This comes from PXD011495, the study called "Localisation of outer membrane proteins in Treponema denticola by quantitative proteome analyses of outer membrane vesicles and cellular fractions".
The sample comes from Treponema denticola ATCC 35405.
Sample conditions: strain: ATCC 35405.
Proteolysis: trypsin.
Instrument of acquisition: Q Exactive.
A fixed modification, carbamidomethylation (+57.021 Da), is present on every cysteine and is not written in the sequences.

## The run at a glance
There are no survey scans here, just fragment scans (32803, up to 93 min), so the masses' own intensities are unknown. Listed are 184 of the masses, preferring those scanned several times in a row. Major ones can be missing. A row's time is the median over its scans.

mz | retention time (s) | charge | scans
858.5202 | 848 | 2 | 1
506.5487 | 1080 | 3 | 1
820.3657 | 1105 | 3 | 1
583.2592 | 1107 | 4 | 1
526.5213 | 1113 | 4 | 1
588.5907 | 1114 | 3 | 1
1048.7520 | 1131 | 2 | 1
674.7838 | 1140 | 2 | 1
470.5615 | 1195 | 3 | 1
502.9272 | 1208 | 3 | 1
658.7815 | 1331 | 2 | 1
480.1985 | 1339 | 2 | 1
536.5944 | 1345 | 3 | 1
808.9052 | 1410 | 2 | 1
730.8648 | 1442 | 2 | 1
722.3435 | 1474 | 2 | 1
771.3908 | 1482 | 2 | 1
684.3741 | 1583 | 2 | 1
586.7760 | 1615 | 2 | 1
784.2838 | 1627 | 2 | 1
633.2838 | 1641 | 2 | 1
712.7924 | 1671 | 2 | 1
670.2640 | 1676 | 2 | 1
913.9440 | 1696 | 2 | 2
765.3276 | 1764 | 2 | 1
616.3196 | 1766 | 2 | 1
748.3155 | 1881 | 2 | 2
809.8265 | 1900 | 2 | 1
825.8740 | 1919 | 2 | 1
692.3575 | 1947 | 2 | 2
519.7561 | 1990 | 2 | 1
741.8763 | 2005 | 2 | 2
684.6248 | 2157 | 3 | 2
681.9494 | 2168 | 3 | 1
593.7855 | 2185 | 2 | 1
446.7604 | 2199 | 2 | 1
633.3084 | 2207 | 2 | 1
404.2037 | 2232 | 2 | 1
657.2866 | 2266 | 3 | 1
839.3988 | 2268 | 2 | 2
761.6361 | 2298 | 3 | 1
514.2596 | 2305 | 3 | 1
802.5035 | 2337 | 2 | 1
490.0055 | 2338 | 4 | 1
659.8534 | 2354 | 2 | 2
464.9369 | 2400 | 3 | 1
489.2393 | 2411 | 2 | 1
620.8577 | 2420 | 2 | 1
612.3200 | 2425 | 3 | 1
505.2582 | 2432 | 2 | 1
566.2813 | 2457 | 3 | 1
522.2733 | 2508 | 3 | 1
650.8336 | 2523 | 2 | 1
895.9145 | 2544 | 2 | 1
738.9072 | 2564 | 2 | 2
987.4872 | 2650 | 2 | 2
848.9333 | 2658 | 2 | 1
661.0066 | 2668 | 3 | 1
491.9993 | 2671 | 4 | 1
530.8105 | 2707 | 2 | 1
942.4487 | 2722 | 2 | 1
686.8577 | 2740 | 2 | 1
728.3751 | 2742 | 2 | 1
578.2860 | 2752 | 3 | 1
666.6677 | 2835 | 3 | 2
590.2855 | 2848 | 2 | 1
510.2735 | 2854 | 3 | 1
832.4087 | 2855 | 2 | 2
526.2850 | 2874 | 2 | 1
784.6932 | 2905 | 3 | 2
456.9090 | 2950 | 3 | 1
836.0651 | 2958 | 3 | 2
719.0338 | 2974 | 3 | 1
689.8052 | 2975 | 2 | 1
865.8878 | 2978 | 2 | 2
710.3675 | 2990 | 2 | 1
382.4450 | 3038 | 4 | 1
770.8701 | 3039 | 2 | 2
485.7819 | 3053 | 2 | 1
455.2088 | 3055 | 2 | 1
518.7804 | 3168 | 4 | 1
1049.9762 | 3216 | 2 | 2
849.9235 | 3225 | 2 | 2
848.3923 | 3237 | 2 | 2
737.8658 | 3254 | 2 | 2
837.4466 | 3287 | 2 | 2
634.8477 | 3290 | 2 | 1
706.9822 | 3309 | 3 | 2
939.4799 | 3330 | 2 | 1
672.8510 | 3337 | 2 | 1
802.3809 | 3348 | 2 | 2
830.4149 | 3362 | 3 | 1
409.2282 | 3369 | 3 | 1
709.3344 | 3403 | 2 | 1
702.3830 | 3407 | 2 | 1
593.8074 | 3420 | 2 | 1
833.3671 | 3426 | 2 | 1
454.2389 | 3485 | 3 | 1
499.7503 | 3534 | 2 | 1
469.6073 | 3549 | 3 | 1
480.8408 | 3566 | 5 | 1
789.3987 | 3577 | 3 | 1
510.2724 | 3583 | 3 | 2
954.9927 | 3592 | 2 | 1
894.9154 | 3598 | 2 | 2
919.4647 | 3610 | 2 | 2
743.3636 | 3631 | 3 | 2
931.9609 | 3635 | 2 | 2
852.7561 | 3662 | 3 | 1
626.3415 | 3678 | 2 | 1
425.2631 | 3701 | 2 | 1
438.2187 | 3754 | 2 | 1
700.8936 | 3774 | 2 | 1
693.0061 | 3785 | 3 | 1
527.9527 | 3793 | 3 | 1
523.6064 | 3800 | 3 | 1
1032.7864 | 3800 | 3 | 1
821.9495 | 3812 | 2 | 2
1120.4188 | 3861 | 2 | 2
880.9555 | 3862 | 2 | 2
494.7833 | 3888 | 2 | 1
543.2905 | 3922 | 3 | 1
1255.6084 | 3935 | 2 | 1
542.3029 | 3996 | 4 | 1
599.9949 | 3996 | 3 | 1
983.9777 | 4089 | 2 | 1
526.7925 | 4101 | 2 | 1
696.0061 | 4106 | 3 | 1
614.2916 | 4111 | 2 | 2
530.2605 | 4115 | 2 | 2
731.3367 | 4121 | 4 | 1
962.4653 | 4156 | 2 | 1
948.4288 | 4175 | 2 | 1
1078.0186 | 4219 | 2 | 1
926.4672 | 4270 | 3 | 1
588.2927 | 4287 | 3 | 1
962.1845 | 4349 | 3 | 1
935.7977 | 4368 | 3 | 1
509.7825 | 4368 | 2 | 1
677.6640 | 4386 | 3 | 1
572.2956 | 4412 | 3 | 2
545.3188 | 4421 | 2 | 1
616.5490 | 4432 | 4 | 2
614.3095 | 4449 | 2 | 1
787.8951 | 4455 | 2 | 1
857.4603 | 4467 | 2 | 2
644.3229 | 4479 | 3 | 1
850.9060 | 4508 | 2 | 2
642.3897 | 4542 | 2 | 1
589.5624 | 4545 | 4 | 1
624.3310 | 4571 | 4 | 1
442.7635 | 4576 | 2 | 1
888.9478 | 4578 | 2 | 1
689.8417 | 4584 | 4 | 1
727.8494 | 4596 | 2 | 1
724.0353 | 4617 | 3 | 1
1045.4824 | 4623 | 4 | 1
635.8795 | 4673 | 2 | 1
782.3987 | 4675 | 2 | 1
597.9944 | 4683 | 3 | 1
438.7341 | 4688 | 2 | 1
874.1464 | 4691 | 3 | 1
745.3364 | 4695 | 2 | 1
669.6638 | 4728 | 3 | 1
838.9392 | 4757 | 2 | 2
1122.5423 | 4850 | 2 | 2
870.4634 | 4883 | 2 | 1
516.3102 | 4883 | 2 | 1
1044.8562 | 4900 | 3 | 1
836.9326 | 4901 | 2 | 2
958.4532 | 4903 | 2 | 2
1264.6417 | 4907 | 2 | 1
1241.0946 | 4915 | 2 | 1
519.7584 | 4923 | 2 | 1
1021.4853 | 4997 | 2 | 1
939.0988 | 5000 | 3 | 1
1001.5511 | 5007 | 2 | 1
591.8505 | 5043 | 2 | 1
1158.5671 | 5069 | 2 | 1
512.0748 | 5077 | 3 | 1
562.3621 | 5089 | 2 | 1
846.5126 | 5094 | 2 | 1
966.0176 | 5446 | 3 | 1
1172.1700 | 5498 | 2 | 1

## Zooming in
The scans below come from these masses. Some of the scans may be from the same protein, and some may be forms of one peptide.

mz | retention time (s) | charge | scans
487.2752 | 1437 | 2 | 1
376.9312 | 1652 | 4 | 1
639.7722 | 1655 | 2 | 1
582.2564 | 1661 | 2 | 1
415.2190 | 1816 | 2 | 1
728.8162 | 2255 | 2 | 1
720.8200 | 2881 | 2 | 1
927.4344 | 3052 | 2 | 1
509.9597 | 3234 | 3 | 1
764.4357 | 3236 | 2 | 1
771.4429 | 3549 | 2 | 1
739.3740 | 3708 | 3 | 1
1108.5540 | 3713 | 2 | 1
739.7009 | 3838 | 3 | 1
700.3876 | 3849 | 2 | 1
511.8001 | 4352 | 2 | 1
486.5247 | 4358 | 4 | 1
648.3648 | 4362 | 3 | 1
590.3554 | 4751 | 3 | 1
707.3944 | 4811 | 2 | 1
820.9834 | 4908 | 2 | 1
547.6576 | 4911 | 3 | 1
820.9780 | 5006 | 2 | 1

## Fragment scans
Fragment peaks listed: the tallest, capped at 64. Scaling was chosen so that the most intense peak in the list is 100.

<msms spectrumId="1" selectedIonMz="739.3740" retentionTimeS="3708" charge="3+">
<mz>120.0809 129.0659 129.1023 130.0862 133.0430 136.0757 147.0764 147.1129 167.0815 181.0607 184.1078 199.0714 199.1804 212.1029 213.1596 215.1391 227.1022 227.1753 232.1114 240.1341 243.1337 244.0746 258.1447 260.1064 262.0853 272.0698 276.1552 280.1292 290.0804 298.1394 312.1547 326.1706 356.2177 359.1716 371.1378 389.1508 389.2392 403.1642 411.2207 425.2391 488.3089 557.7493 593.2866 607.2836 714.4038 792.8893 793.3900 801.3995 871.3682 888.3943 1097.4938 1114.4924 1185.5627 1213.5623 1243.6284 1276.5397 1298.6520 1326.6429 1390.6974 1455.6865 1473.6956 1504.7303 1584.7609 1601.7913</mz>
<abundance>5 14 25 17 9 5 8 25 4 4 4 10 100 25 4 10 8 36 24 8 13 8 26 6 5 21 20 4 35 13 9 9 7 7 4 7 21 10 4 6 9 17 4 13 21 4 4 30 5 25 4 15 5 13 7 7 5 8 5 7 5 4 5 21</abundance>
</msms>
Proposed sequence: IIECVPNFSNGRDPEVLEK (0.99)
Protein: glutamate formimidoyltransferase (TDE_0296, Q73QZ7)
Peak identities:
199.1804 a(2)
227.1753 b(2)
290.0804 internal EC
801.3995 y(14)(2+)
258.1447 y(2)-18
147.1129 y(1)
129.1023 y(1)-18
212.1029 internal PN
232.1114 internal CV-28
714.4038 y(6)
1601.7913 y(14)
389.2392 y(3)
272.0698 internal EC-18
276.1552 y(2)
130.0862 y(1)-17
243.1337 internal IE
1213.5623 b(11)-18
403.1642 internal IEC
215.1391 internal IE-28
133.0430 C(cam) immonium
326.1706 internal PEV
488.3089 y(4)
227.1022 internal PE
359.1716 internal PNF
1243.6284 y(11)
356.2177 b(3)
389.1508 internal ECV
260.1064 internal CV
120.0809 F immonium
262.0853 internal EC-28
1390.6974 y(12)
1584.7609 y(14)-17
371.1378 internal ECV-18
793.3900 y(14)-17(2+) M+1
1504.7303 y(13)
184.1078 internal PN-28
792.8893 y(14)-17(2+)
213.1596 internal VL

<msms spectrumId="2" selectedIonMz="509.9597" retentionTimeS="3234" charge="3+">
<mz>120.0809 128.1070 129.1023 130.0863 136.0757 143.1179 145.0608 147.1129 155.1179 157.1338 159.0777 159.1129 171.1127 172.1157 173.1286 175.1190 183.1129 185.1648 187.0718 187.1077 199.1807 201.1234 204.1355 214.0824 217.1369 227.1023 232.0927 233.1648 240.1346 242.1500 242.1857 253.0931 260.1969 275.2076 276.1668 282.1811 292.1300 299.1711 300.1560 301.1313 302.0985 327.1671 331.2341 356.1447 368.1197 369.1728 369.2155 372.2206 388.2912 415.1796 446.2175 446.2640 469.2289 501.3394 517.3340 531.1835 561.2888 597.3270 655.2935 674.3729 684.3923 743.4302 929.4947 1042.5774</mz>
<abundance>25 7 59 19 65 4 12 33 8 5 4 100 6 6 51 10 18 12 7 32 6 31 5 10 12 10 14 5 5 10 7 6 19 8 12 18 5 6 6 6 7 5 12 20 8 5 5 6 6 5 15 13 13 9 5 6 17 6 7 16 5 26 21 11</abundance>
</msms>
Proposed sequence: SVVTVIGEPEELKK (0.99)
Protein: glutamate formimidoyltransferase (TDE_0296, Q73QZ7)
Peak identities:
159.1129 a(2)
129.1023 y(1)-18
147.1129 y(1)
187.1077 b(2)
743.4302 y(6)
929.4947 y(8)
356.1447 internal EPE
130.0863 y(1)-17
469.2289 internal PEEL
1042.5774 y(9)
275.2076 y(2)
372.2206 y(6)(2+)
300.1560 internal IGE
597.3270 internal PEELK
388.2912 y(3)
369.2155 b(4)-18
517.3340 y(4)

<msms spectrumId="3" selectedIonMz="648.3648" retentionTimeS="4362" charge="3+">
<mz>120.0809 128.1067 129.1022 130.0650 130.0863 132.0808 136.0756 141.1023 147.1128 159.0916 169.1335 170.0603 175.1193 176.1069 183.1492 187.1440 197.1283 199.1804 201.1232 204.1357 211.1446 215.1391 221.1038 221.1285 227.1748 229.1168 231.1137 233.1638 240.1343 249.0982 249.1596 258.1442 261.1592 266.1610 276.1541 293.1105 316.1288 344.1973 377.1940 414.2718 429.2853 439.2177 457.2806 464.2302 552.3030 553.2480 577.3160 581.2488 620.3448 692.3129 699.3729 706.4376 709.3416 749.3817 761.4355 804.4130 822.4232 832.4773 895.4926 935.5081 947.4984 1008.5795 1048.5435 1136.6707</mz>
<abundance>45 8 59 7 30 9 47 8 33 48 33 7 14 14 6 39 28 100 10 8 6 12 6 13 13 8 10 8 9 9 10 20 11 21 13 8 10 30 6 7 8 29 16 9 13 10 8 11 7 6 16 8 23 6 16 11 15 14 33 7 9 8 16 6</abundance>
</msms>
Proposed sequence: LIWEQHKIPVFLYEK (0.99)
Protein: glutamate formimidoyltransferase (TDE_0296, Q73QZ7)
Peak identities:
199.1804 a(2)
129.1022 y(1)-18
159.0916 W immonium
136.0756 Y immonium
120.0809 F immonium
169.1335 internal PV-28
147.1128 y(1)
895.4926 y(7)
344.1973 internal PVF
130.0863 y(1)-17
439.2177 y(3)
197.1283 internal PV
266.1610 internal HK
258.1442 y(2)-18
457.2806 internal IPVF
699.3729 y(5)
227.1748 b(2)
276.1541 y(2)
552.3030 y(4)
581.2488 internal WEQH
261.1592 internal FL
316.1288 internal WE
293.1105 internal YE
1008.5795 y(8)
233.1638 internal FL-28
620.3448 internal PVFLY
935.5081 b(7)
1136.6707 y(9)
183.1492 internal IP-28
211.1446 internal IP
749.3817 internal PVFLYE

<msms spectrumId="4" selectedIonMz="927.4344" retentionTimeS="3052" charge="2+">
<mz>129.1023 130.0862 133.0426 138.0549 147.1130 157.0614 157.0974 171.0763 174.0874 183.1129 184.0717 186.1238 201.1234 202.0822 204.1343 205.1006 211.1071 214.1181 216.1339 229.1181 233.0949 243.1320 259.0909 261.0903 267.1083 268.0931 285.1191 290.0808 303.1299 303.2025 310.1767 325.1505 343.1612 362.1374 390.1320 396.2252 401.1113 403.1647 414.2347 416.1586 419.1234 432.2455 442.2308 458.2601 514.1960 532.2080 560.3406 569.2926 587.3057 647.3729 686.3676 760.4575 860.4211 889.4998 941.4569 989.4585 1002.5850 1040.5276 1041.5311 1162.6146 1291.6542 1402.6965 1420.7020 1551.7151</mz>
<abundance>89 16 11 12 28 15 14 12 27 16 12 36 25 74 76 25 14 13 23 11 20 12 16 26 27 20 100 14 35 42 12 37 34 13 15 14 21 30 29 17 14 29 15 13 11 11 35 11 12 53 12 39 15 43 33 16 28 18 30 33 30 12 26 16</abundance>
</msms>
Proposed sequence: NSTMEECIELSKEVGK (0.99)
Protein: glutamate formimidoyltransferase (TDE_0296, Q73QZ7)
Peak identities:
285.1191 b(3)-18
129.1023 y(1)-18
204.1343 y(2)
202.0822 b(2)
647.3729 y(6)
889.4998 y(8)
303.2025 y(3)
760.4575 y(7)
186.1238 y(2)-18
303.1299 b(3)
560.3406 y(5)
1162.6146 y(10)
403.1647 internal ECI
1291.6542 y(11)
414.2347 y(4)-18
432.2455 y(4)
147.1130 y(1)
1002.5850 y(9)
174.0874 a(2)
1420.7020 y(12)
261.0903 internal ME
205.1006 internal TM-28
201.1234 internal LS
216.1339 internal SK
401.1113 internal EEC-18
233.0949 internal TM
416.1586 b(4)-18
259.0909 internal EE
183.1129 internal LS-18
130.0862 y(1)-17
390.1320 internal MEE
211.1071 internal EV-18
419.1234 internal EEC
157.0974 internal VG
290.0808 internal EC
362.1374 internal TME
458.2601 internal ELSK
184.0717 b(2)-18
1402.6965 y(12)-18
243.1320 internal IE
229.1181 internal EV
532.2080 internal EECI
133.0426 C(cam) immonium

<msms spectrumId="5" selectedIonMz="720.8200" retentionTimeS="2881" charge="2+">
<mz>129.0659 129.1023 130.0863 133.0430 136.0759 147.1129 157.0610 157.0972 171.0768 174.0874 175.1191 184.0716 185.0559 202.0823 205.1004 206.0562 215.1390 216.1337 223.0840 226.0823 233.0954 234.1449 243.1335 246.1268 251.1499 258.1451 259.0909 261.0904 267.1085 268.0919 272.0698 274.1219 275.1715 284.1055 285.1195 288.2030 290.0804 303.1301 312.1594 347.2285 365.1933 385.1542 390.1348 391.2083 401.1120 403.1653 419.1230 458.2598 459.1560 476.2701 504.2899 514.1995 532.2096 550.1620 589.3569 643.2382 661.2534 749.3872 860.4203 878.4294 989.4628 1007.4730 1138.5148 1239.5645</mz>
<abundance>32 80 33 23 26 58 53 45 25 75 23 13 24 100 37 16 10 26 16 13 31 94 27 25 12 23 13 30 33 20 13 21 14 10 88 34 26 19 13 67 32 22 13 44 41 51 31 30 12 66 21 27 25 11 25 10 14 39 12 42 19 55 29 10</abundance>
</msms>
Against scan 4, this peptide measures about 413.23 Da lighter. The peaks in common include scan 4's b(2), b(3) and y(1). Shifted by that mass: that scan's y(6) to 234.1449 (y(2) here), y(7) to 347.2285 (y(3) here), y(8) to 476.2701 (y(4) here), y(9) to 589.3569 (y(5) here), y(10) to 749.3872 (y(6) here).
Proposed sequence: NSTMEECIELSK (0.99)
Protein: glutamate formimidoyltransferase (TDE_0296, Q73QZ7)
Peak identities:
202.0823 b(2)
234.1449 y(2)
285.1195 b(3)-18
129.1023 y(1)-18
174.0874 a(2)
347.2285 y(3)
476.2701 y(4)
147.1129 y(1)
1007.4730 y(8)
403.1653 internal ECI
878.4294 y(7)
401.1120 internal EEC-18
749.3872 y(6)
205.1004 internal TM-28
130.0863 y(1)-17
233.0954 internal TM
419.1230 internal EEC
261.0904 internal ME
458.2598 y(4)-18
1138.5148 y(9)
243.1335 internal IE
216.1337 y(2)-18
290.0804 internal EC
532.2096 internal EECI
246.1268 internal CI-28
589.3569 y(5)
185.0559 b(2)-17
133.0430 C(cam) immonium
385.1542 internal ECI-18
274.1219 internal CI
303.1301 b(3)
989.4628 y(8)-18
184.0716 b(2)-18
272.0698 internal EC-18
390.1348 internal MEE
259.0909 internal EE
860.4203 y(7)-18
550.1620 internal MEEC
1239.5645 y(10)
215.1390 internal IE-28

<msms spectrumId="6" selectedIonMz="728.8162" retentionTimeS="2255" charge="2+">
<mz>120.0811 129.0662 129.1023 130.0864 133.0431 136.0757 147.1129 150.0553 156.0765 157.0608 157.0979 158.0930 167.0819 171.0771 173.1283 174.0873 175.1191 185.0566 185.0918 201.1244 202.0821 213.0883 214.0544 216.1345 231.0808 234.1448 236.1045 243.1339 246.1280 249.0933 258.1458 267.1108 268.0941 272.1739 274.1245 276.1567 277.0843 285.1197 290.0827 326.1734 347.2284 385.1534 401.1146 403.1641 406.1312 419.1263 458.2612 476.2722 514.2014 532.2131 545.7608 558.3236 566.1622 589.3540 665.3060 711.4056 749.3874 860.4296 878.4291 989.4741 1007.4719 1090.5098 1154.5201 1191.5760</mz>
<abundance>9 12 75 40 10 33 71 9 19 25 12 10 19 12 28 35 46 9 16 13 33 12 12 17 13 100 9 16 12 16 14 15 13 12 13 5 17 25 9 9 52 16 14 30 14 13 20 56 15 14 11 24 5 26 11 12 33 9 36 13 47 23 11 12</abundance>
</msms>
Relative to scan 5, this peptide measures about 15.99 Da heavier. Recurring here: scan 5's y(1), y(2), y(3), y(4), y(5), y(6), y(7) and y(8).
Proposed sequence: NSTM[Oxidation]EECIELSK (0.99)
Protein: glutamate formimidoyltransferase (TDE_0296, Q73QZ7)
Peak identities:
234.1448 y(2)
129.1023 y(1)-18
147.1129 y(1)
476.2722 y(4)
347.2284 y(3)
1007.4719 y(8)
130.0864 y(1)-17
878.4291 y(7)
174.0873 a(2)
202.0821 b(2)
749.3874 y(6)
403.1641 internal ECI
173.1283 internal LS-28
589.3540 y(5)
285.1197 b(3)-18
1090.5098 y(9)-64
458.2612 y(4)-18
216.1345 y(2)-18
277.0843 internal M[Oxidation]E
385.1534 internal ECI-18
243.1339 internal IE
401.1146 internal EEC-18
406.1312 internal M[Oxidation]EE
201.1244 internal LS
419.1263 internal EEC
274.1245 internal CI
246.1280 internal CI-28
133.0431 C(cam) immonium
185.0566 b(2)-17
290.0827 internal EC
566.1622 internal M[Oxidation]EEC

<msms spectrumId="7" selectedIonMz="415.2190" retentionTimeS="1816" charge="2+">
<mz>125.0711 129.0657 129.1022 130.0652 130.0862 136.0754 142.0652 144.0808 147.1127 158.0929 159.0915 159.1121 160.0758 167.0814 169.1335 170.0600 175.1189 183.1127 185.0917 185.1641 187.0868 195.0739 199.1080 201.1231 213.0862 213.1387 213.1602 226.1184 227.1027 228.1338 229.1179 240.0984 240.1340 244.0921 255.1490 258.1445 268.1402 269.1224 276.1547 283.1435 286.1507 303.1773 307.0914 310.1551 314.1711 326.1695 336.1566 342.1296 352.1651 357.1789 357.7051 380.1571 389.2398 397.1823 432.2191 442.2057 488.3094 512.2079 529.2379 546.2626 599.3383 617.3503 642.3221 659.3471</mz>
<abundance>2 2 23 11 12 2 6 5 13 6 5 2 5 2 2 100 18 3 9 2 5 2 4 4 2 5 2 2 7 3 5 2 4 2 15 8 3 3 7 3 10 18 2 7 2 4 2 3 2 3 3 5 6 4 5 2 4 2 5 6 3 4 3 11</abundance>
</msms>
Compared with scan 1, this peptide measures about 1386.68 Da lighter. The peaks in common include that scan's y(1), y(2), y(3) and y(4).
Proposed sequence: DPEVLEK (0.99)
Protein: glutamate formimidoyltransferase (TDE_0296, Q73QZ7)
Peak identities:
129.1022 y(1)-18
147.1127 y(1)
130.0862 y(1)-17
185.0917 a(2)
258.1445 y(2)-18
276.1547 y(2)
389.2398 y(3)
617.3503 y(5)
488.3094 y(4)
357.7051 y(6)(2+)
342.1296 b(3)
599.3383 y(5)-18
213.0862 b(2)
195.0739 b(2)-18

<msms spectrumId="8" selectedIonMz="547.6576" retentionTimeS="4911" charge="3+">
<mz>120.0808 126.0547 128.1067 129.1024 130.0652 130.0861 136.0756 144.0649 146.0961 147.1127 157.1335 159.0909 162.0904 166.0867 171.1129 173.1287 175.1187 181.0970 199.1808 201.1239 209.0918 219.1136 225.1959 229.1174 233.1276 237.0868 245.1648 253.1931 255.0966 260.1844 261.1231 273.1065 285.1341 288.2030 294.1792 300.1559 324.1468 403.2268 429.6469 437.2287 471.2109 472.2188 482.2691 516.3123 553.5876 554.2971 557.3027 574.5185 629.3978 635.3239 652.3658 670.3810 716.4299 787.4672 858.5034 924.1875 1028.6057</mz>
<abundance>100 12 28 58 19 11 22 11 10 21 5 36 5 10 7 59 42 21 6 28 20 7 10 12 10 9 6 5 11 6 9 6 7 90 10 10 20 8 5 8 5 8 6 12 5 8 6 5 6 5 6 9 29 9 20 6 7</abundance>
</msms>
Proposed sequence: TVVEAIGIAASLIDLR (0.99)
Protein: glutamate formimidoyltransferase (TDE_0296, Q73QZ7)
Peak identities:
288.2030 y(2)
173.1287 a(2)
175.1187 y(1)
716.4299 y(6)
201.1239 b(2)
858.5034 y(8)
516.3123 y(4)
300.1559 internal VEA
787.4672 y(7)
670.3810 b(7)
403.2268 y(3)
1028.6057 y(10)
629.3978 y(5)
652.3658 b(7)-18

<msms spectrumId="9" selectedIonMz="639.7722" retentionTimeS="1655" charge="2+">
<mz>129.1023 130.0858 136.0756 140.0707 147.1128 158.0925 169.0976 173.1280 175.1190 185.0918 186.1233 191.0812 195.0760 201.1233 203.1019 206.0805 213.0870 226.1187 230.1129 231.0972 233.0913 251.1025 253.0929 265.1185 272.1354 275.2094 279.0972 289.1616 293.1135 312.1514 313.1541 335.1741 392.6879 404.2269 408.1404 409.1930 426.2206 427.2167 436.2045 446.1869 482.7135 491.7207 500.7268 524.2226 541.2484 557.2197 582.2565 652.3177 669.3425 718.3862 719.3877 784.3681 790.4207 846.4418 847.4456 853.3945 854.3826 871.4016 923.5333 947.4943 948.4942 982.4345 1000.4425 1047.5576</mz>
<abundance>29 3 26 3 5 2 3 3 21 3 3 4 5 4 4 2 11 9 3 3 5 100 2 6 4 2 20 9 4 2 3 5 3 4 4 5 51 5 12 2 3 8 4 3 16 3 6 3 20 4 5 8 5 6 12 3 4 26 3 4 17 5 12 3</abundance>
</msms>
Proposed sequence: DYESDKDHNR (0.99)
Protein: glutamate formimidoyltransferase (TDE_0296, Q73QZ7)
Peak identities:
251.1025 a(2)
426.2206 y(3)
871.4016 y(7)
136.0756 Y immonium
175.1190 y(1)
279.0972 b(2)
669.3425 y(5)
541.2484 y(4)
1000.4425 y(8)
436.2045 y(7)(2+)
289.1616 y(2)
784.3681 y(6)
491.7207 y(8)-18(2+)
265.1185 internal YE-28
582.2565 y(9)(2+)
335.1741 y(5)(2+)
982.4345 y(8)-18
409.1930 y(3)-17
293.1135 internal YE
500.7268 y(8)(2+)
272.1354 y(2)-17
854.3826 y(7)-17
408.1404 b(3)
853.3945 y(7)-18
392.6879 y(6)(2+)
524.2226 y(4)-17
652.3177 y(5)-17
446.1869 internal SDKD
158.0925 y(1)-17
253.0929 internal DH

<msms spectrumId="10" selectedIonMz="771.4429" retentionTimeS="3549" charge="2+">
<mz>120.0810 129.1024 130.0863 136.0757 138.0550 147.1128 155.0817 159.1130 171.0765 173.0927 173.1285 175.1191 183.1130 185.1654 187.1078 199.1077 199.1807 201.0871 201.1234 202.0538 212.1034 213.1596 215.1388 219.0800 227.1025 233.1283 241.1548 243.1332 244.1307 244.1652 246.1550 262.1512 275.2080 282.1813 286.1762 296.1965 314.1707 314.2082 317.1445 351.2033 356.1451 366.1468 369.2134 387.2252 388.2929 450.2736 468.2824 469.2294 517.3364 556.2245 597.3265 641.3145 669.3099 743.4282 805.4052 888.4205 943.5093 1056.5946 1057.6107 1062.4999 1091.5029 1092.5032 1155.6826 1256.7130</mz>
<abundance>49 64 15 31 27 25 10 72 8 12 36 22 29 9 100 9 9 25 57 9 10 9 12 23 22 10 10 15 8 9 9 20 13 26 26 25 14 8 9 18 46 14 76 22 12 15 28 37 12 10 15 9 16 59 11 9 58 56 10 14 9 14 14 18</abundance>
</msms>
Relative to scan 2, the neutral mass is about 14.01 Da heavier. Shared peaks include scan 2's b(2), y(1), y(2), y(3), y(4) and y(6). Moved by the same mass: scan 2's y(8) to 943.5093, y(9) to 1056.5946.
Proposed sequence: SVVTVIGE[Methyl]PEELKK (0.85); or something unlisted (0.15)
Protein: glutamate formimidoyltransferase (TDE_0296, Q73QZ7)
Peak identities:
187.1078 b(2)
369.2134 b(4)-18
159.1130 a(2)
129.1024 y(1)-18
743.4282 y(6)
943.5093 y(8)
201.1234 internal VT
1056.5946 y(9)
356.1451 internal PEE
469.2294 internal PEEL
173.1285 internal VT-28
183.1130 internal VT-18
468.2824 b(5)-18
286.1762 b(3)
296.1965 internal TVI-18
201.0871 internal GE[Methyl]
147.1128 y(1)
227.1025 internal PE
387.2252 b(4)
1256.7130 y(11)
597.3265 internal PEELK
130.0863 y(1)-17
243.1332 internal EL
314.1707 internal IGE[Methyl]
275.2080 y(2)
388.2929 y(3)
215.1388 internal EL-28
173.0927 internal GE[Methyl]-28
517.3364 y(4)
185.1654 internal VI-28
213.1596 internal VI
199.1077 internal PE-28
314.2082 internal TVI

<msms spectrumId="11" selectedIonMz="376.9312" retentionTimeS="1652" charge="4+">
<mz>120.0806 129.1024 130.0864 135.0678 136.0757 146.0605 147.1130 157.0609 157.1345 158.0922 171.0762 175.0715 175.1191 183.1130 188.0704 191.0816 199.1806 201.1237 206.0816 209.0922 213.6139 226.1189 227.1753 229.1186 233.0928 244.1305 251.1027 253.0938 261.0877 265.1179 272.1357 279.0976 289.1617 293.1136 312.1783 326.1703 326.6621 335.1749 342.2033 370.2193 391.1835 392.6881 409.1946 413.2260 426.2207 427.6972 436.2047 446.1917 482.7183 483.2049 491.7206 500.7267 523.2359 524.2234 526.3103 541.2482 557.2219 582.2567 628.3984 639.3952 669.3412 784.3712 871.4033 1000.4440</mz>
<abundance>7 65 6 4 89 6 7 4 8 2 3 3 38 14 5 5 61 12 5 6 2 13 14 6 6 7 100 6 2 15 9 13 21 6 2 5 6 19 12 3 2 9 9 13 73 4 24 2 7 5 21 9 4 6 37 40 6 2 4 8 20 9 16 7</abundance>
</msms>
Against scan 9, the neutral mass is about 226.17 Da heavier. Recurring here: scan 9's y(5)(2+), y(6), y(6)(2+), y(7), y(7)(2+), y(8), y(8)(2+) and y(9)(2+).
Proposed sequence: LLDYESDKDHNR (0.99)
Protein: glutamate formimidoyltransferase (TDE_0296, Q73QZ7)
Peak identities:
251.1027 internal DY-28
136.0757 Y immonium
426.2207 y(3)
199.1806 a(2)
541.2482 y(4)
175.1191 y(1)
436.2047 y(7)(2+)
491.7206 y(8)-18(2+)
289.1617 y(2)
669.3412 y(5)
335.1749 y(5)(2+)
871.4033 y(7)
265.1179 internal YE-28
227.1753 b(2)
279.0976 internal DY
201.1237 internal LD-28
342.2033 b(3)
409.1946 y(3)-17
272.1357 y(2)-17
392.6881 y(6)(2+)
784.3712 y(6)
500.7267 y(8)(2+)
244.1305 internal DK
1000.4440 y(8)
293.1136 internal YE
229.1186 internal LD
253.0938 internal DH
524.2234 y(4)-17
326.6621 y(5)-17(2+)
326.1703 y(5)-18(2+)
523.2359 y(4)-18
446.1917 internal SDKD
158.0922 y(1)-17
582.2567 y(9)(2+)
213.6139 y(3)(2+)

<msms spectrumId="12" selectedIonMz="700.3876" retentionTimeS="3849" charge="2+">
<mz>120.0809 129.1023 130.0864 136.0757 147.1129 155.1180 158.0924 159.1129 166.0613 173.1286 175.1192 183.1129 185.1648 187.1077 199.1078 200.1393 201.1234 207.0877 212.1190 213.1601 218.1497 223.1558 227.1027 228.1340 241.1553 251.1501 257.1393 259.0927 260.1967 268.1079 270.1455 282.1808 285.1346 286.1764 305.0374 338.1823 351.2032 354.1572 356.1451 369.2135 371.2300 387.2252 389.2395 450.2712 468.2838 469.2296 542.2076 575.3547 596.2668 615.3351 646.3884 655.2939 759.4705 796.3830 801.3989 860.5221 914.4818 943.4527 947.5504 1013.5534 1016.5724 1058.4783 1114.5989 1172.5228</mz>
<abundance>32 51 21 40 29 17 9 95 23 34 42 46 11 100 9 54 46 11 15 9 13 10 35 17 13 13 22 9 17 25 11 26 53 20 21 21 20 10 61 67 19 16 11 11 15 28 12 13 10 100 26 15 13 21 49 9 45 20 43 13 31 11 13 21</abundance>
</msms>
Against scan 2, the neutral mass is about 128.10 Da lighter. Shared peaks include scan 2's b(2) and y(1). Shifted by that mass: scan 2's y(3) to 260.1967 (y(2) here), y(4) to 389.2395 (y(3) here), y(6) to 615.3351 (y(5) here), y(8) to 801.3989 (y(7) here), y(9) to 914.4818 (y(8) here).
Proposed sequence: SVVTVIGEPEELK (0.99)
Protein: glutamate formimidoyltransferase (TDE_0296, Q73QZ7)
Peak identities:
187.1077 b(2)
615.3351 y(5)
159.1129 a(2)
369.2135 b(4)-18
356.1451 internal EPE
129.1023 y(1)-18
801.3989 y(7)
914.4818 y(8)
147.1129 y(1)
469.2296 internal PEEL
130.0864 y(1)-17
286.1764 b(3)
371.2300 y(3)-18
260.1967 y(2)
387.2252 b(4)
468.2838 b(5)-18
1114.5989 y(10)
1013.5534 y(9)
389.2395 y(3)

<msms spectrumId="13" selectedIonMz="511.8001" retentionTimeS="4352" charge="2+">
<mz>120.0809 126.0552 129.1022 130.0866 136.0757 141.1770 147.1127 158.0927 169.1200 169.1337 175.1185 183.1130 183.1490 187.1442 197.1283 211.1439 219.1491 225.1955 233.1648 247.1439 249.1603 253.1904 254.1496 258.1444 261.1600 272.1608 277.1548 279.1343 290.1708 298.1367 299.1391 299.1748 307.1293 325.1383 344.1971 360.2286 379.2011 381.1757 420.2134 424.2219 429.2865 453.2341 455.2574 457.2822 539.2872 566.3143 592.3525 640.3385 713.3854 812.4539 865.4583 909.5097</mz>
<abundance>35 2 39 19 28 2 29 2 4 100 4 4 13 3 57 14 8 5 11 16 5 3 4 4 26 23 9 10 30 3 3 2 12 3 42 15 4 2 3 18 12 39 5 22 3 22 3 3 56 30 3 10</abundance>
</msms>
Proposed sequence: IPVFLYE[Methyl]K (0.90)
Protein: glutamate formimidoyltransferase (TDE_0296, Q73QZ7)
Peak identities:
169.1337 internal PV-28
197.1283 internal PV
713.3854 y(5)
344.1971 internal PVF
453.2341 y(3)
129.1022 y(1)-18
120.0809 F immonium
812.4539 y(6)
290.1708 y(2)
147.1127 y(1)
136.0757 Y immonium
261.1600 internal FL
272.1608 y(2)-18
566.3143 y(4)
457.2822 b(4)
130.0866 y(1)-17
424.2219 internal FLY
247.1439 internal VF
360.2286 internal VFL
211.1439 b(2)
183.1490 a(2)
429.2865 a(4)
307.1293 internal YE[Methyl]
233.1648 internal FL-28
909.5097 y(7)
279.1343 internal YE[Methyl]-28
277.1548 internal LY
219.1491 internal VF-28
249.1603 internal LY-28
455.2574 y(7)(2+)
420.2134 internal LYE[Methyl]

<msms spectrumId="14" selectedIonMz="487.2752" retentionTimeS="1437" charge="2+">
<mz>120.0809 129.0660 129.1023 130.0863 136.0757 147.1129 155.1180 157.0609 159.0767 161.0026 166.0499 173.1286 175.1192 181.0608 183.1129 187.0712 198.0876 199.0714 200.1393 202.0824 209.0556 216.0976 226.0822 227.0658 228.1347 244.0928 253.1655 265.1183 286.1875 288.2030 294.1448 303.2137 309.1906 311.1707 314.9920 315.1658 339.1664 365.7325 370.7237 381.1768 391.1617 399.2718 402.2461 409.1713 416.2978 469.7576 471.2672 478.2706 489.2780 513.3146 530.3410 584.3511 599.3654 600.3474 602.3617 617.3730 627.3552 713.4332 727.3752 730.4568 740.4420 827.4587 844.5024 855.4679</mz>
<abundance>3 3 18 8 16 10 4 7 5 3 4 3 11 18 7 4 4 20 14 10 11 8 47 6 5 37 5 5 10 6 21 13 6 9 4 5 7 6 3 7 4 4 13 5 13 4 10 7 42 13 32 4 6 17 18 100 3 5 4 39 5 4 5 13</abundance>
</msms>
Proposed sequence: ENLSNIRK (0.99)
Protein: glutamate formimidoyltransferase (TDE_0296, Q73QZ7)
Peak identities:
617.3730 y(5)
226.0822 b(2)-18
730.4568 y(6)
244.0928 b(2)
530.3410 y(4)
129.1023 y(1)-18
600.3474 y(5)-17
200.1393 internal NL-28
416.2978 y(3)
513.3146 y(4)-17
303.2137 y(2)
286.1875 y(2)-17
471.2672 internal SNIR
147.1129 y(1)
202.0824 internal SN
130.0863 y(1)-17
216.0976 a(2)
339.1664 b(3)-18
478.2706 prec-18(2+)
599.3654 y(5)-18
309.1906 y(5)(2+)
365.7325 y(6)(2+)
227.0658 b(2)-17
844.5024 y(7)
713.4332 y(6)-17
315.1658 internal NLS
228.1347 internal NL
399.2718 y(3)-17

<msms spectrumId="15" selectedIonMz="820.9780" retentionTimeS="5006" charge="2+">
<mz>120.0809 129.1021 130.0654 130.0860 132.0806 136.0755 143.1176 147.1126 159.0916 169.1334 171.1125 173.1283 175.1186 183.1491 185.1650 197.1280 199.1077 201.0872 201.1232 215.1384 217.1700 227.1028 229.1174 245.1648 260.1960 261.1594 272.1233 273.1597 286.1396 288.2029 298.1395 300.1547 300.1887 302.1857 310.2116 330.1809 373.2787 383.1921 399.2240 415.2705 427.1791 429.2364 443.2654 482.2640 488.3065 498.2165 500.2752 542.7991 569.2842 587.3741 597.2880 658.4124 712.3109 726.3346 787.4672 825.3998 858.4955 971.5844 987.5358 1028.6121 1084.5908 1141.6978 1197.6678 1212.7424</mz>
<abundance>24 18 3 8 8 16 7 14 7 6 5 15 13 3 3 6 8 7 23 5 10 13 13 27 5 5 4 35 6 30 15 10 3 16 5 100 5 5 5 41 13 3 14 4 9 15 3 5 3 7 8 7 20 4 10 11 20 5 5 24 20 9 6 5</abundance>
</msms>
The same neutral mass as scan 8, at another charge, but 2 min later. Shared peaks include that scan's b(2), y(1), y(2), y(7), y(8) and y(10).
Proposed sequence: TVVEAIGIAASLIDLR (0.90)
Protein: glutamate formimidoyltransferase (TDE_0296, Q73QZ7)
Peak identities:
288.2029 y(2)
1028.6121 y(10)
201.1232 b(2)
858.4955 y(8)
173.1283 a(2)
175.1186 y(1)
300.1547 internal VEA
787.4672 y(7)
1141.6978 y(11)
399.2240 internal VVEA
1212.7424 y(12)
971.5844 y(9)
482.2640 b(5)-18
300.1887 b(3)
429.2364 b(4)
500.2752 b(5)

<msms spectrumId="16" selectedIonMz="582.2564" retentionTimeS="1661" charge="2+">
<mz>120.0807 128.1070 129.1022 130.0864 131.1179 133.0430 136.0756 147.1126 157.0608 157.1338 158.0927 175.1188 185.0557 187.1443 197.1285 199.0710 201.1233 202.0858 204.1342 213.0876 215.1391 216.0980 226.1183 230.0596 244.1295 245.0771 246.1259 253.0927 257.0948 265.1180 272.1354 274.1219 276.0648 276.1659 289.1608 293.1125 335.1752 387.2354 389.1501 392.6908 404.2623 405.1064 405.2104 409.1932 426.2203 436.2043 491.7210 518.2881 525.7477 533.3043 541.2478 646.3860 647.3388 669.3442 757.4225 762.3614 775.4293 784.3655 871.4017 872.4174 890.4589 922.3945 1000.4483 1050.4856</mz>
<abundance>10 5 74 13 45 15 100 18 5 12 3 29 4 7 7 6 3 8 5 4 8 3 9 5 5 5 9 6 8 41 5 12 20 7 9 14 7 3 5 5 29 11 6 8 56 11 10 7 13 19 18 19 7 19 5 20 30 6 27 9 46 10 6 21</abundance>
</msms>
Against scan 9, this peptide measures about 115.03 Da lighter. The peaks in common include that scan's y(4), y(5), y(5)(2+), y(6), y(6)(2+), y(7), y(7)(2+) and y(8). Moved by the same mass: that scan's b(3) to 293.1125 (b(2) here).
Proposed sequence: YESDKDHNR (0.99)
Protein: glutamate formimidoyltransferase (TDE_0296, Q73QZ7)
Peak identities:
136.0756 Y immonium
426.2203 y(3)
265.1180 a(2)
175.1188 y(1)
871.4017 y(7)
669.3442 y(5)
541.2478 y(4)
293.1125 b(2)
436.2043 y(7)(2+)
491.7210 y(8)-18(2+)
289.1608 y(2)
409.1932 y(3)-17
335.1752 y(5)(2+)
784.3655 y(6)
1000.4483 y(8)
392.6908 y(6)(2+)
272.1354 y(2)-17
158.0927 y(1)-17

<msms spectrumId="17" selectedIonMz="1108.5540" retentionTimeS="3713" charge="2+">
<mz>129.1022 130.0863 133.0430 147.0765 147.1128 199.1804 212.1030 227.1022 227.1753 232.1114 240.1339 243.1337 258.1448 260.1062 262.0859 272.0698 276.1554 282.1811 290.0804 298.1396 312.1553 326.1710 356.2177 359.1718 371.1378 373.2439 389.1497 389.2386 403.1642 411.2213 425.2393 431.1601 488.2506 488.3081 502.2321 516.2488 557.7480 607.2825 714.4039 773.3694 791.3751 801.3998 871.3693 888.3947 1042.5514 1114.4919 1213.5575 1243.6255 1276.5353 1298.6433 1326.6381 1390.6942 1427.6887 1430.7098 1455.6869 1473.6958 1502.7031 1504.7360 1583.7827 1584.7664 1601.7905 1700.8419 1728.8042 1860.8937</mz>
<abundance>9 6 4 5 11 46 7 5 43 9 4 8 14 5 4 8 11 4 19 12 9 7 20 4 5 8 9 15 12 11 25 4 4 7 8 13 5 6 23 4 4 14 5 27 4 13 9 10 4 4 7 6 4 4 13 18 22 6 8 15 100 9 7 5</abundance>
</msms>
Same neutral mass as scan 1, in a different charge state and at about the same time. Recurring here: that scan's y(3), y(4), y(6), y(11), y(12), y(13), y(14) and y(14)(2+).
Proposed sequence: IIECVPNFSNGRDPEVLEK (0.99)
Protein: glutamate formimidoyltransferase (TDE_0296, Q73QZ7)
Peak identities:
1601.7905 y(14)
199.1804 a(2)
227.1753 b(2)
714.4039 y(6)
1502.7031 b(13)
356.2177 b(3)
290.0804 internal EC
1584.7664 y(14)-17
389.2386 y(3)
801.3998 y(14)(2+)
258.1448 y(2)-18
516.2488 b(4)
403.1642 internal IEC
147.1128 y(1)
276.1554 y(2)
1243.6255 y(11)
232.1114 internal CV-28
389.1497 internal ECV
1213.5575 b(11)-18
129.1022 y(1)-18
243.1337 internal IE
1583.7827 y(14)-18
502.2321 internal IECV
272.0698 internal EC-18
326.1710 internal PEV
212.1030 internal PN
488.3081 y(4)
1728.8042 b(15)
130.0863 y(1)-17
1390.6942 y(12)
1504.7360 y(13)
260.1062 internal CV
227.1022 internal PE
1860.8937 y(16)
371.1378 internal ECV-18
133.0430 C(cam) immonium
1042.5514 y(9)
359.1718 internal PNF
488.2506 a(4)
791.3751 b(14)-18(2+)
262.0859 internal EC-28

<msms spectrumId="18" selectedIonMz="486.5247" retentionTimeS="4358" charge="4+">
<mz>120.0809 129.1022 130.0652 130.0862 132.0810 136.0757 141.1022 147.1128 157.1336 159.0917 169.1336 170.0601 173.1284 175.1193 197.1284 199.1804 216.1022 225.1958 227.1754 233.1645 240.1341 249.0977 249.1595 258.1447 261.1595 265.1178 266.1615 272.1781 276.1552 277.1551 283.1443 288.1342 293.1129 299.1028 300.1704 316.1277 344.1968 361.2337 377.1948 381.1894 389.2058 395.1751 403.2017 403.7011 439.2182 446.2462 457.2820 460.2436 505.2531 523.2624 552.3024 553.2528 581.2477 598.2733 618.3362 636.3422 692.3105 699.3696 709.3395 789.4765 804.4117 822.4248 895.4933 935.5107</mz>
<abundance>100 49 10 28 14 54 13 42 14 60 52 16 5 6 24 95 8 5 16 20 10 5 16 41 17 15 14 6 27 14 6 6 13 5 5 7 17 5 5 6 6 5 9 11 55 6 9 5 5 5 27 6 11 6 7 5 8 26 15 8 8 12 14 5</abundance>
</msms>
Same neutral mass as scan 3, at another charge and at about the same time. Recurring here: that scan's b(2), b(7), y(1), y(2), y(3), y(4), y(5) and y(7).
Proposed sequence: LIWEQHKIPVFLYEK (0.99)
Protein: glutamate formimidoyltransferase (TDE_0296, Q73QZ7)
Peak identities:
120.0809 F immonium
199.1804 a(2)
159.0917 W immonium
439.2182 y(3)
136.0757 Y immonium
169.1336 internal PV-28
129.1022 y(1)-18
147.1128 y(1)
258.1447 y(2)-18
130.0862 y(1)-17
276.1552 y(2)
552.3024 y(4)
699.3696 y(5)
197.1284 internal PV
233.1645 internal FL-28
344.1968 internal PVF
261.1595 internal FL
227.1754 b(2)
249.1595 internal LY-28
265.1178 internal YE-28
895.4933 y(7)
266.1615 internal HK
277.1551 internal LY
293.1129 internal YE
581.2477 internal WEQH
457.2820 internal IPVF
316.1277 internal WE
272.1781 internal IW-28
288.1342 internal WE-28
300.1704 internal IW
523.2624 internal EQHK
935.5107 b(7)

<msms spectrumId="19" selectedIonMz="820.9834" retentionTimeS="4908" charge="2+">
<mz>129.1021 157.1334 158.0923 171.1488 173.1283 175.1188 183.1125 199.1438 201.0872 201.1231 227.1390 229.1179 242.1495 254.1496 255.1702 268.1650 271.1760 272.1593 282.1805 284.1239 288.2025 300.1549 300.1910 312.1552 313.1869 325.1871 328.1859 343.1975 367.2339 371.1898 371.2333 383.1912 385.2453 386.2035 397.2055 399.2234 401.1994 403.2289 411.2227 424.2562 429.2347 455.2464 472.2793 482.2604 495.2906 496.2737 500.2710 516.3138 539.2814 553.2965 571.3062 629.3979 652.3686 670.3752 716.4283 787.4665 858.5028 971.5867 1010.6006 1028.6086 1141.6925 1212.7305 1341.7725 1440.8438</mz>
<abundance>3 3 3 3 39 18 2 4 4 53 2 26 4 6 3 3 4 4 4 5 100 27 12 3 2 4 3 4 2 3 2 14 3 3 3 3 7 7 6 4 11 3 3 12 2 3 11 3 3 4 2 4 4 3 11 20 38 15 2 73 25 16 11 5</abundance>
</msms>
Same neutral mass as scan 8, in a different charge state and at about the same time. Shared peaks include that scan's y(2), y(3), y(4), y(5), y(6), y(7), y(8) and y(10).
Proposed sequence: TVVEAIGIAASLIDLR (0.99)
Protein: glutamate formimidoyltransferase (TDE_0296, Q73QZ7)
Peak identities:
288.2025 y(2)
1028.6086 y(10)
201.1231 b(2)
173.1283 a(2)
858.5028 y(8)
300.1549 internal VEA
229.1179 internal VE
1141.6925 y(11)
787.4665 y(7)
175.1188 y(1)
1212.7305 y(12)
971.5867 y(9)
300.1910 b(3)
482.2604 b(5)-18
429.2347 b(4)
716.4283 y(6)
500.2710 b(5)
1341.7725 y(13)
403.2289 y(3)
411.2227 b(4)-18
254.1496 internal ASL-18
1440.8438 y(14)
199.1438 internal VV
201.0872 internal EA
271.1760 y(2)-17
629.3979 y(5)
242.1495 internal AIG
282.1805 b(3)-18
652.3686 b(7)-18
343.1975 internal IAAS
272.1593 internal ASL
328.1859 internal VVE
399.2234 internal VVEA
385.2453 internal ASLI
371.1898 internal EAIG
386.2035 y(3)-17
472.2793 a(5)
516.3138 y(4)
158.0923 y(1)-17
670.3752 b(7)
171.1488 internal VV-28
183.1125 b(2)-18
313.1869 internal GIAA
1010.6006 y(10)-18

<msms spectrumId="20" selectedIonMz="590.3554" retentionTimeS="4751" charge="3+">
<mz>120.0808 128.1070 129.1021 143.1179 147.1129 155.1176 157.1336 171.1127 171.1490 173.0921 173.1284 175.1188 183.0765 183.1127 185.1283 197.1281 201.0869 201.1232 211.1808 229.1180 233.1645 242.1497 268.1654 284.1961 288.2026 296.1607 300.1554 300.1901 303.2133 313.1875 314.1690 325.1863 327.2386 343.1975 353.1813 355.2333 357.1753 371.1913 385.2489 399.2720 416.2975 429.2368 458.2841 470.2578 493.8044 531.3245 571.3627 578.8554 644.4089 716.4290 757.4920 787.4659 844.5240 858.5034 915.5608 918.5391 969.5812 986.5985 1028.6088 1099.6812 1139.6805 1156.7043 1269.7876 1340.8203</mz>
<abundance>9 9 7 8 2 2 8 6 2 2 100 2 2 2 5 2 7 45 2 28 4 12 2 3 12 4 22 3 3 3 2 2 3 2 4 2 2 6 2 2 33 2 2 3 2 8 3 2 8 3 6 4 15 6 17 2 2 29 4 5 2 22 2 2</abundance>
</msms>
Compared with scan 19, the neutral mass is about 128.09 Da heavier. Recurring here: that scan's b(2), b(3) and b(4). Shifted by that mass: that scan's y(1) to 303.2133 (y(2) here), y(2) to 416.2975 (y(3) here), y(3) to 531.3245 (y(4) here), y(4) to 644.4089 (y(5) here), y(5) to 757.4920 (y(6) here).
Proposed sequence: TVVEAIGIAASLIDLRK (0.99)
Protein: glutamate formimidoyltransferase (TDE_0296, Q73QZ7)
Peak identities:
173.1284 a(2)
201.1232 b(2)
416.2975 y(3)
986.5985 y(9)
229.1180 internal VE
1156.7043 y(11)
300.1554 internal VEA
915.5608 y(8)
844.5240 y(7)
242.1497 internal AIG
143.1179 internal IG-28
644.4089 y(5)
157.1336 internal AI-28
531.3245 y(4)
201.0869 internal EA
129.1021 y(1)-18
171.1127 internal IG
757.4920 y(6)
371.1913 internal EAIG
185.1283 internal AI
1099.6812 y(10)
296.1607 internal EAI-18
313.1875 internal GIAA
300.1901 b(3)
303.2133 y(2)
284.1961 internal IGI
173.0921 internal EA-28
493.8044 y(9)(2+)
578.8554 y(11)(2+)
343.1975 internal IAAS
1269.7876 y(12)
147.1129 y(1)
183.0765 internal EA-18
314.1690 internal EAI
355.2333 internal AIGI
399.2720 y(3)-17
1340.8203 y(13)
183.1127 b(2)-18
458.2841 y(8)(2+)
429.2368 b(4)
1139.6805 y(11)-17

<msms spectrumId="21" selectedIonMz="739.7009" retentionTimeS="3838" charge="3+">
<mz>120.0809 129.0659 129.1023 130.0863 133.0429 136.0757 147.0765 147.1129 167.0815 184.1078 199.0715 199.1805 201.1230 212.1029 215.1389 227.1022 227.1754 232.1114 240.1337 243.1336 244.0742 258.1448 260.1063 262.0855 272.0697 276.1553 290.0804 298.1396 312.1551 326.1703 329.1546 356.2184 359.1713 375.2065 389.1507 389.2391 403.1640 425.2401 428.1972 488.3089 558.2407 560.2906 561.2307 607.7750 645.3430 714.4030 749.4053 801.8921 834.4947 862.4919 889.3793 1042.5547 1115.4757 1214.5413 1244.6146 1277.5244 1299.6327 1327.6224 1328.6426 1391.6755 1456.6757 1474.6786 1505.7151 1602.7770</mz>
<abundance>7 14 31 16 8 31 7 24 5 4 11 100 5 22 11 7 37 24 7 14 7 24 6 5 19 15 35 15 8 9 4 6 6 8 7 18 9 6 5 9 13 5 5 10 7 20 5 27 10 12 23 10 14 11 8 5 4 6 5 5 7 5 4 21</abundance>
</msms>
Against scan 1, this peptide measures about 0.98 Da heavier. The peaks in common include that scan's b(2), b(3), y(1), y(2), y(3), y(4) and y(6). Shifted by that mass, divided by the ion's charge: that scan's y(11) to 1244.6146, y(12) to 1391.6755, y(13) to 1505.7151, y(14) to 1602.7770, y(14)(2+) to 801.8921.
Proposed sequence: IIECVPNFSN[Deamidated]GRDPEVLEK (0.95)
Protein: glutamate formimidoyltransferase (TDE_0296, Q73QZ7)
Peak identities:
199.1805 a(2)
227.1754 b(2)
290.0804 internal EC
129.1023 y(1)-18
801.8921 y(14)(2+)
258.1448 y(2)-18
232.1114 internal CV-28
147.1129 y(1)
212.1029 internal PN
1602.7770 y(14)
714.4030 y(6)
272.0697 internal EC-18
389.2391 y(3)
130.0863 y(1)-17
276.1553 y(2)
243.1336 internal IE
215.1389 internal IE-28
1214.5413 b(11)-18
1042.5547 y(9)
403.1640 internal IEC
488.3089 y(4)
326.1703 internal PEV
133.0429 C(cam) immonium
1244.6146 y(11)
120.0809 F immonium
389.1507 internal ECV
227.1022 internal PE
356.2184 b(3)
359.1713 internal PNF
260.1063 internal CV
1391.6755 y(12)
262.0855 internal EC-28
561.2307 internal PNFSN[Deamidated]
329.1546 internal N[Deamidated]GR
1505.7151 y(13)
184.1078 internal PN-28

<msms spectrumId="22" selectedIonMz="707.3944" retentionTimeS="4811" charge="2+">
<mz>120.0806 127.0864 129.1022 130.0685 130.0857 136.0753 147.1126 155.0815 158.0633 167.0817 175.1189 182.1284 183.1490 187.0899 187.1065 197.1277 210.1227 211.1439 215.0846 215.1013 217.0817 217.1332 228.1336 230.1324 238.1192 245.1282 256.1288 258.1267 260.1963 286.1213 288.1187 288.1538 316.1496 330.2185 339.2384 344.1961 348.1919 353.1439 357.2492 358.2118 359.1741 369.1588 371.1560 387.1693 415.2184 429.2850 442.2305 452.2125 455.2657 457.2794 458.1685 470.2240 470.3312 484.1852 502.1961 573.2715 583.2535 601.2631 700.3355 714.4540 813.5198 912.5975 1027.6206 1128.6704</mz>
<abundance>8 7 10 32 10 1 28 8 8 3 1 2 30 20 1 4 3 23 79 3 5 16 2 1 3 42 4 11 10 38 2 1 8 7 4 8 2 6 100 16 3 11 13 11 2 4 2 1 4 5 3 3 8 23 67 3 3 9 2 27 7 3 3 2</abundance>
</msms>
Proposed sequence: [Delta:H(2)C(2)]-MGATDVVPFIPIK (0.90)
Protein: glutamate formimidoyltransferase (TDE_0296, Q73QZ7)
Peak identities:
357.2492 y(3)
215.0846 b(2)
502.1961 b(5)
245.1282 internal PF
286.1213 b(3)
130.0685 a(1)
183.1490 internal IP-28
147.1126 y(1)
714.4540 y(6)
211.1439 internal IP
484.1852 b(5)-18
187.0899 a(2)
217.1332 internal PF-28
358.2118 internal PFI
387.1693 b(4)
258.1267 a(3)
369.1588 b(4)-18
130.0857 y(1)-17
129.1022 y(1)-18
260.1963 y(2)
601.2631 b(6)
470.3312 y(4)
316.1496 internal TDV
120.0806 F immonium
344.1961 internal VPF
158.0633 b(1)
813.5198 y(7)
457.2794 internal VPFI
217.0817 internal TD
197.1277 internal VP
339.2384 y(3)-18
455.2657 internal PFIP
583.2535 b(6)-18
215.1013 internal DV
573.2715 a(6)
359.1741 a(4)
912.5975 y(8)
1027.6206 y(9)
288.1187 internal ATD
1128.6704 y(10)
700.3355 b(7)
415.2184 internal TDVV
187.1065 internal DV-28

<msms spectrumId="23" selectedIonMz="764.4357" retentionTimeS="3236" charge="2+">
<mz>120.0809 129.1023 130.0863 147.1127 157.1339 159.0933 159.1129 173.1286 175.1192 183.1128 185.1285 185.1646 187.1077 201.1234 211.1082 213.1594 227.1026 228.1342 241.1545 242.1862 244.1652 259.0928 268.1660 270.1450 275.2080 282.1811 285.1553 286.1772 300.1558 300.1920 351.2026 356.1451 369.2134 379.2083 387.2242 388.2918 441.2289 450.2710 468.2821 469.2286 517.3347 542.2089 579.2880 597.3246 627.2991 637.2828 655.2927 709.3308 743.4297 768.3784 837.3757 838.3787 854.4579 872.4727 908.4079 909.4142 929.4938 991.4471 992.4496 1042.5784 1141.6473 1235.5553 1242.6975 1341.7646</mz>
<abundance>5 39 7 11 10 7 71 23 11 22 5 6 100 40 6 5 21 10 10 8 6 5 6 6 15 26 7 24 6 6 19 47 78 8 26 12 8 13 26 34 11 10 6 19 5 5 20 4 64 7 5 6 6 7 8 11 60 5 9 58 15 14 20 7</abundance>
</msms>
The same neutral mass as scan 2, at another charge and at about the same time. The peaks in common include scan 2's b(2), y(1), y(2), y(3), y(4), y(6), y(8) and y(9).
Proposed sequence: SVVTVIGEPEELKK (0.99)
Protein: glutamate formimidoyltransferase (TDE_0296, Q73QZ7)
Peak identities:
187.1077 b(2)
369.2134 b(4)-18
159.1129 a(2)
743.4297 y(6)
929.4938 y(8)
1042.5784 y(9)
356.1451 internal EPE
201.1234 internal VT
129.1023 y(1)-18
469.2286 internal PEEL
468.2821 b(5)-18
387.2242 b(4)
282.1811 internal VVT-18
286.1772 b(3)
173.1286 internal VT-28
183.1128 internal VT-18
227.1026 internal EP
1242.6975 y(11)
597.3246 internal PEELK
275.2080 y(2)
1141.6473 y(10)
388.2918 y(3)
517.3347 y(4)
147.1127 y(1)
242.1862 internal LK
130.0863 y(1)-17
872.4727 y(7)
1341.7646 y(12)
268.1660 b(3)-18
300.1920 internal VVT
185.1646 internal VI-28
300.1558 internal IGE
854.4579 y(7)-18
213.1594 internal VI
259.0928 internal EE

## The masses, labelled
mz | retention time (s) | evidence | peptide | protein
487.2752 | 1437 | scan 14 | ENLSNIRK | glutamate formimidoyltransferase (Q73QZ7)
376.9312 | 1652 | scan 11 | LLDYESDKDHNR | glutamate formimidoyltransferase (Q73QZ7)
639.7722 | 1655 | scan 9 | DYESDKDHNR | glutamate formimidoyltransferase (Q73QZ7)
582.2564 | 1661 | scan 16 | YESDKDHNR | glutamate formimidoyltransferase (Q73QZ7)
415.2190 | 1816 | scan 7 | DPEVLEK | glutamate formimidoyltransferase (Q73QZ7)
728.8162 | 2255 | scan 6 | NSTM[Oxidation]EECIELSK | glutamate formimidoyltransferase (Q73QZ7)
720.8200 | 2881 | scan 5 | NSTMEECIELSK | glutamate formimidoyltransferase (Q73QZ7)
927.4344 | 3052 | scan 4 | NSTMEECIELSKEVGK | glutamate formimidoyltransferase (Q73QZ7)
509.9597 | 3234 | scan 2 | SVVTVIGEPEELKK | glutamate formimidoyltransferase (Q73QZ7)
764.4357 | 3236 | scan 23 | SVVTVIGEPEELKK | glutamate formimidoyltransferase (Q73QZ7)
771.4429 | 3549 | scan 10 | SVVTVIGE[Methyl]PEELKK | glutamate formimidoyltransferase (Q73QZ7)
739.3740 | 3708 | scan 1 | IIECVPNFSNGRDPEVLEK | glutamate formimidoyltransferase (Q73QZ7)
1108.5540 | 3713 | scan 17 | IIECVPNFSNGRDPEVLEK | glutamate formimidoyltransferase (Q73QZ7)
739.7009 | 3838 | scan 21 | IIECVPNFSN[Deamidated]GRDPEVLEK | glutamate formimidoyltransferase (Q73QZ7)
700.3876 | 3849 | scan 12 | SVVTVIGEPEELK | glutamate formimidoyltransferase (Q73QZ7)
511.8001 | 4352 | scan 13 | IPVFLYE[Methyl]K | glutamate formimidoyltransferase (Q73QZ7)
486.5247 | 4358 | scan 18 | LIWEQHKIPVFLYEK | glutamate formimidoyltransferase (Q73QZ7)
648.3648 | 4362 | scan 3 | LIWEQHKIPVFLYEK | glutamate formimidoyltransferase (Q73QZ7)
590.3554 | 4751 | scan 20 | TVVEAIGIAASLIDLRK | glutamate formimidoyltransferase (Q73QZ7)
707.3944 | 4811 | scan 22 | [Delta:H(2)C(2)]-MGATDVVPFIPIK | glutamate formimidoyltransferase (Q73QZ7)
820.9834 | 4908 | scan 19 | TVVEAIGIAASLIDLR | glutamate formimidoyltransferase (Q73QZ7)
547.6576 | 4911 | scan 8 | TVVEAIGIAASLIDLR | glutamate formimidoyltransferase (Q73QZ7)
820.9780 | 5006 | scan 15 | TVVEAIGIAASLIDLR | glutamate formimidoyltransferase (Q73QZ7)

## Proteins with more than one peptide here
- Scans 1, 2, 3, 4, 5, 6, 7, 8, 9, 10, 11, 12, 13, 14, 15, 16, 17, 18, 19, 20, 21, 22 and 23: 15 peptides of glutamate formimidoyltransferase (TDE_0296, Q73QZ7). These scans cover residues 5-23, 36-78, 86-129 and 137-144 of its 299 residues.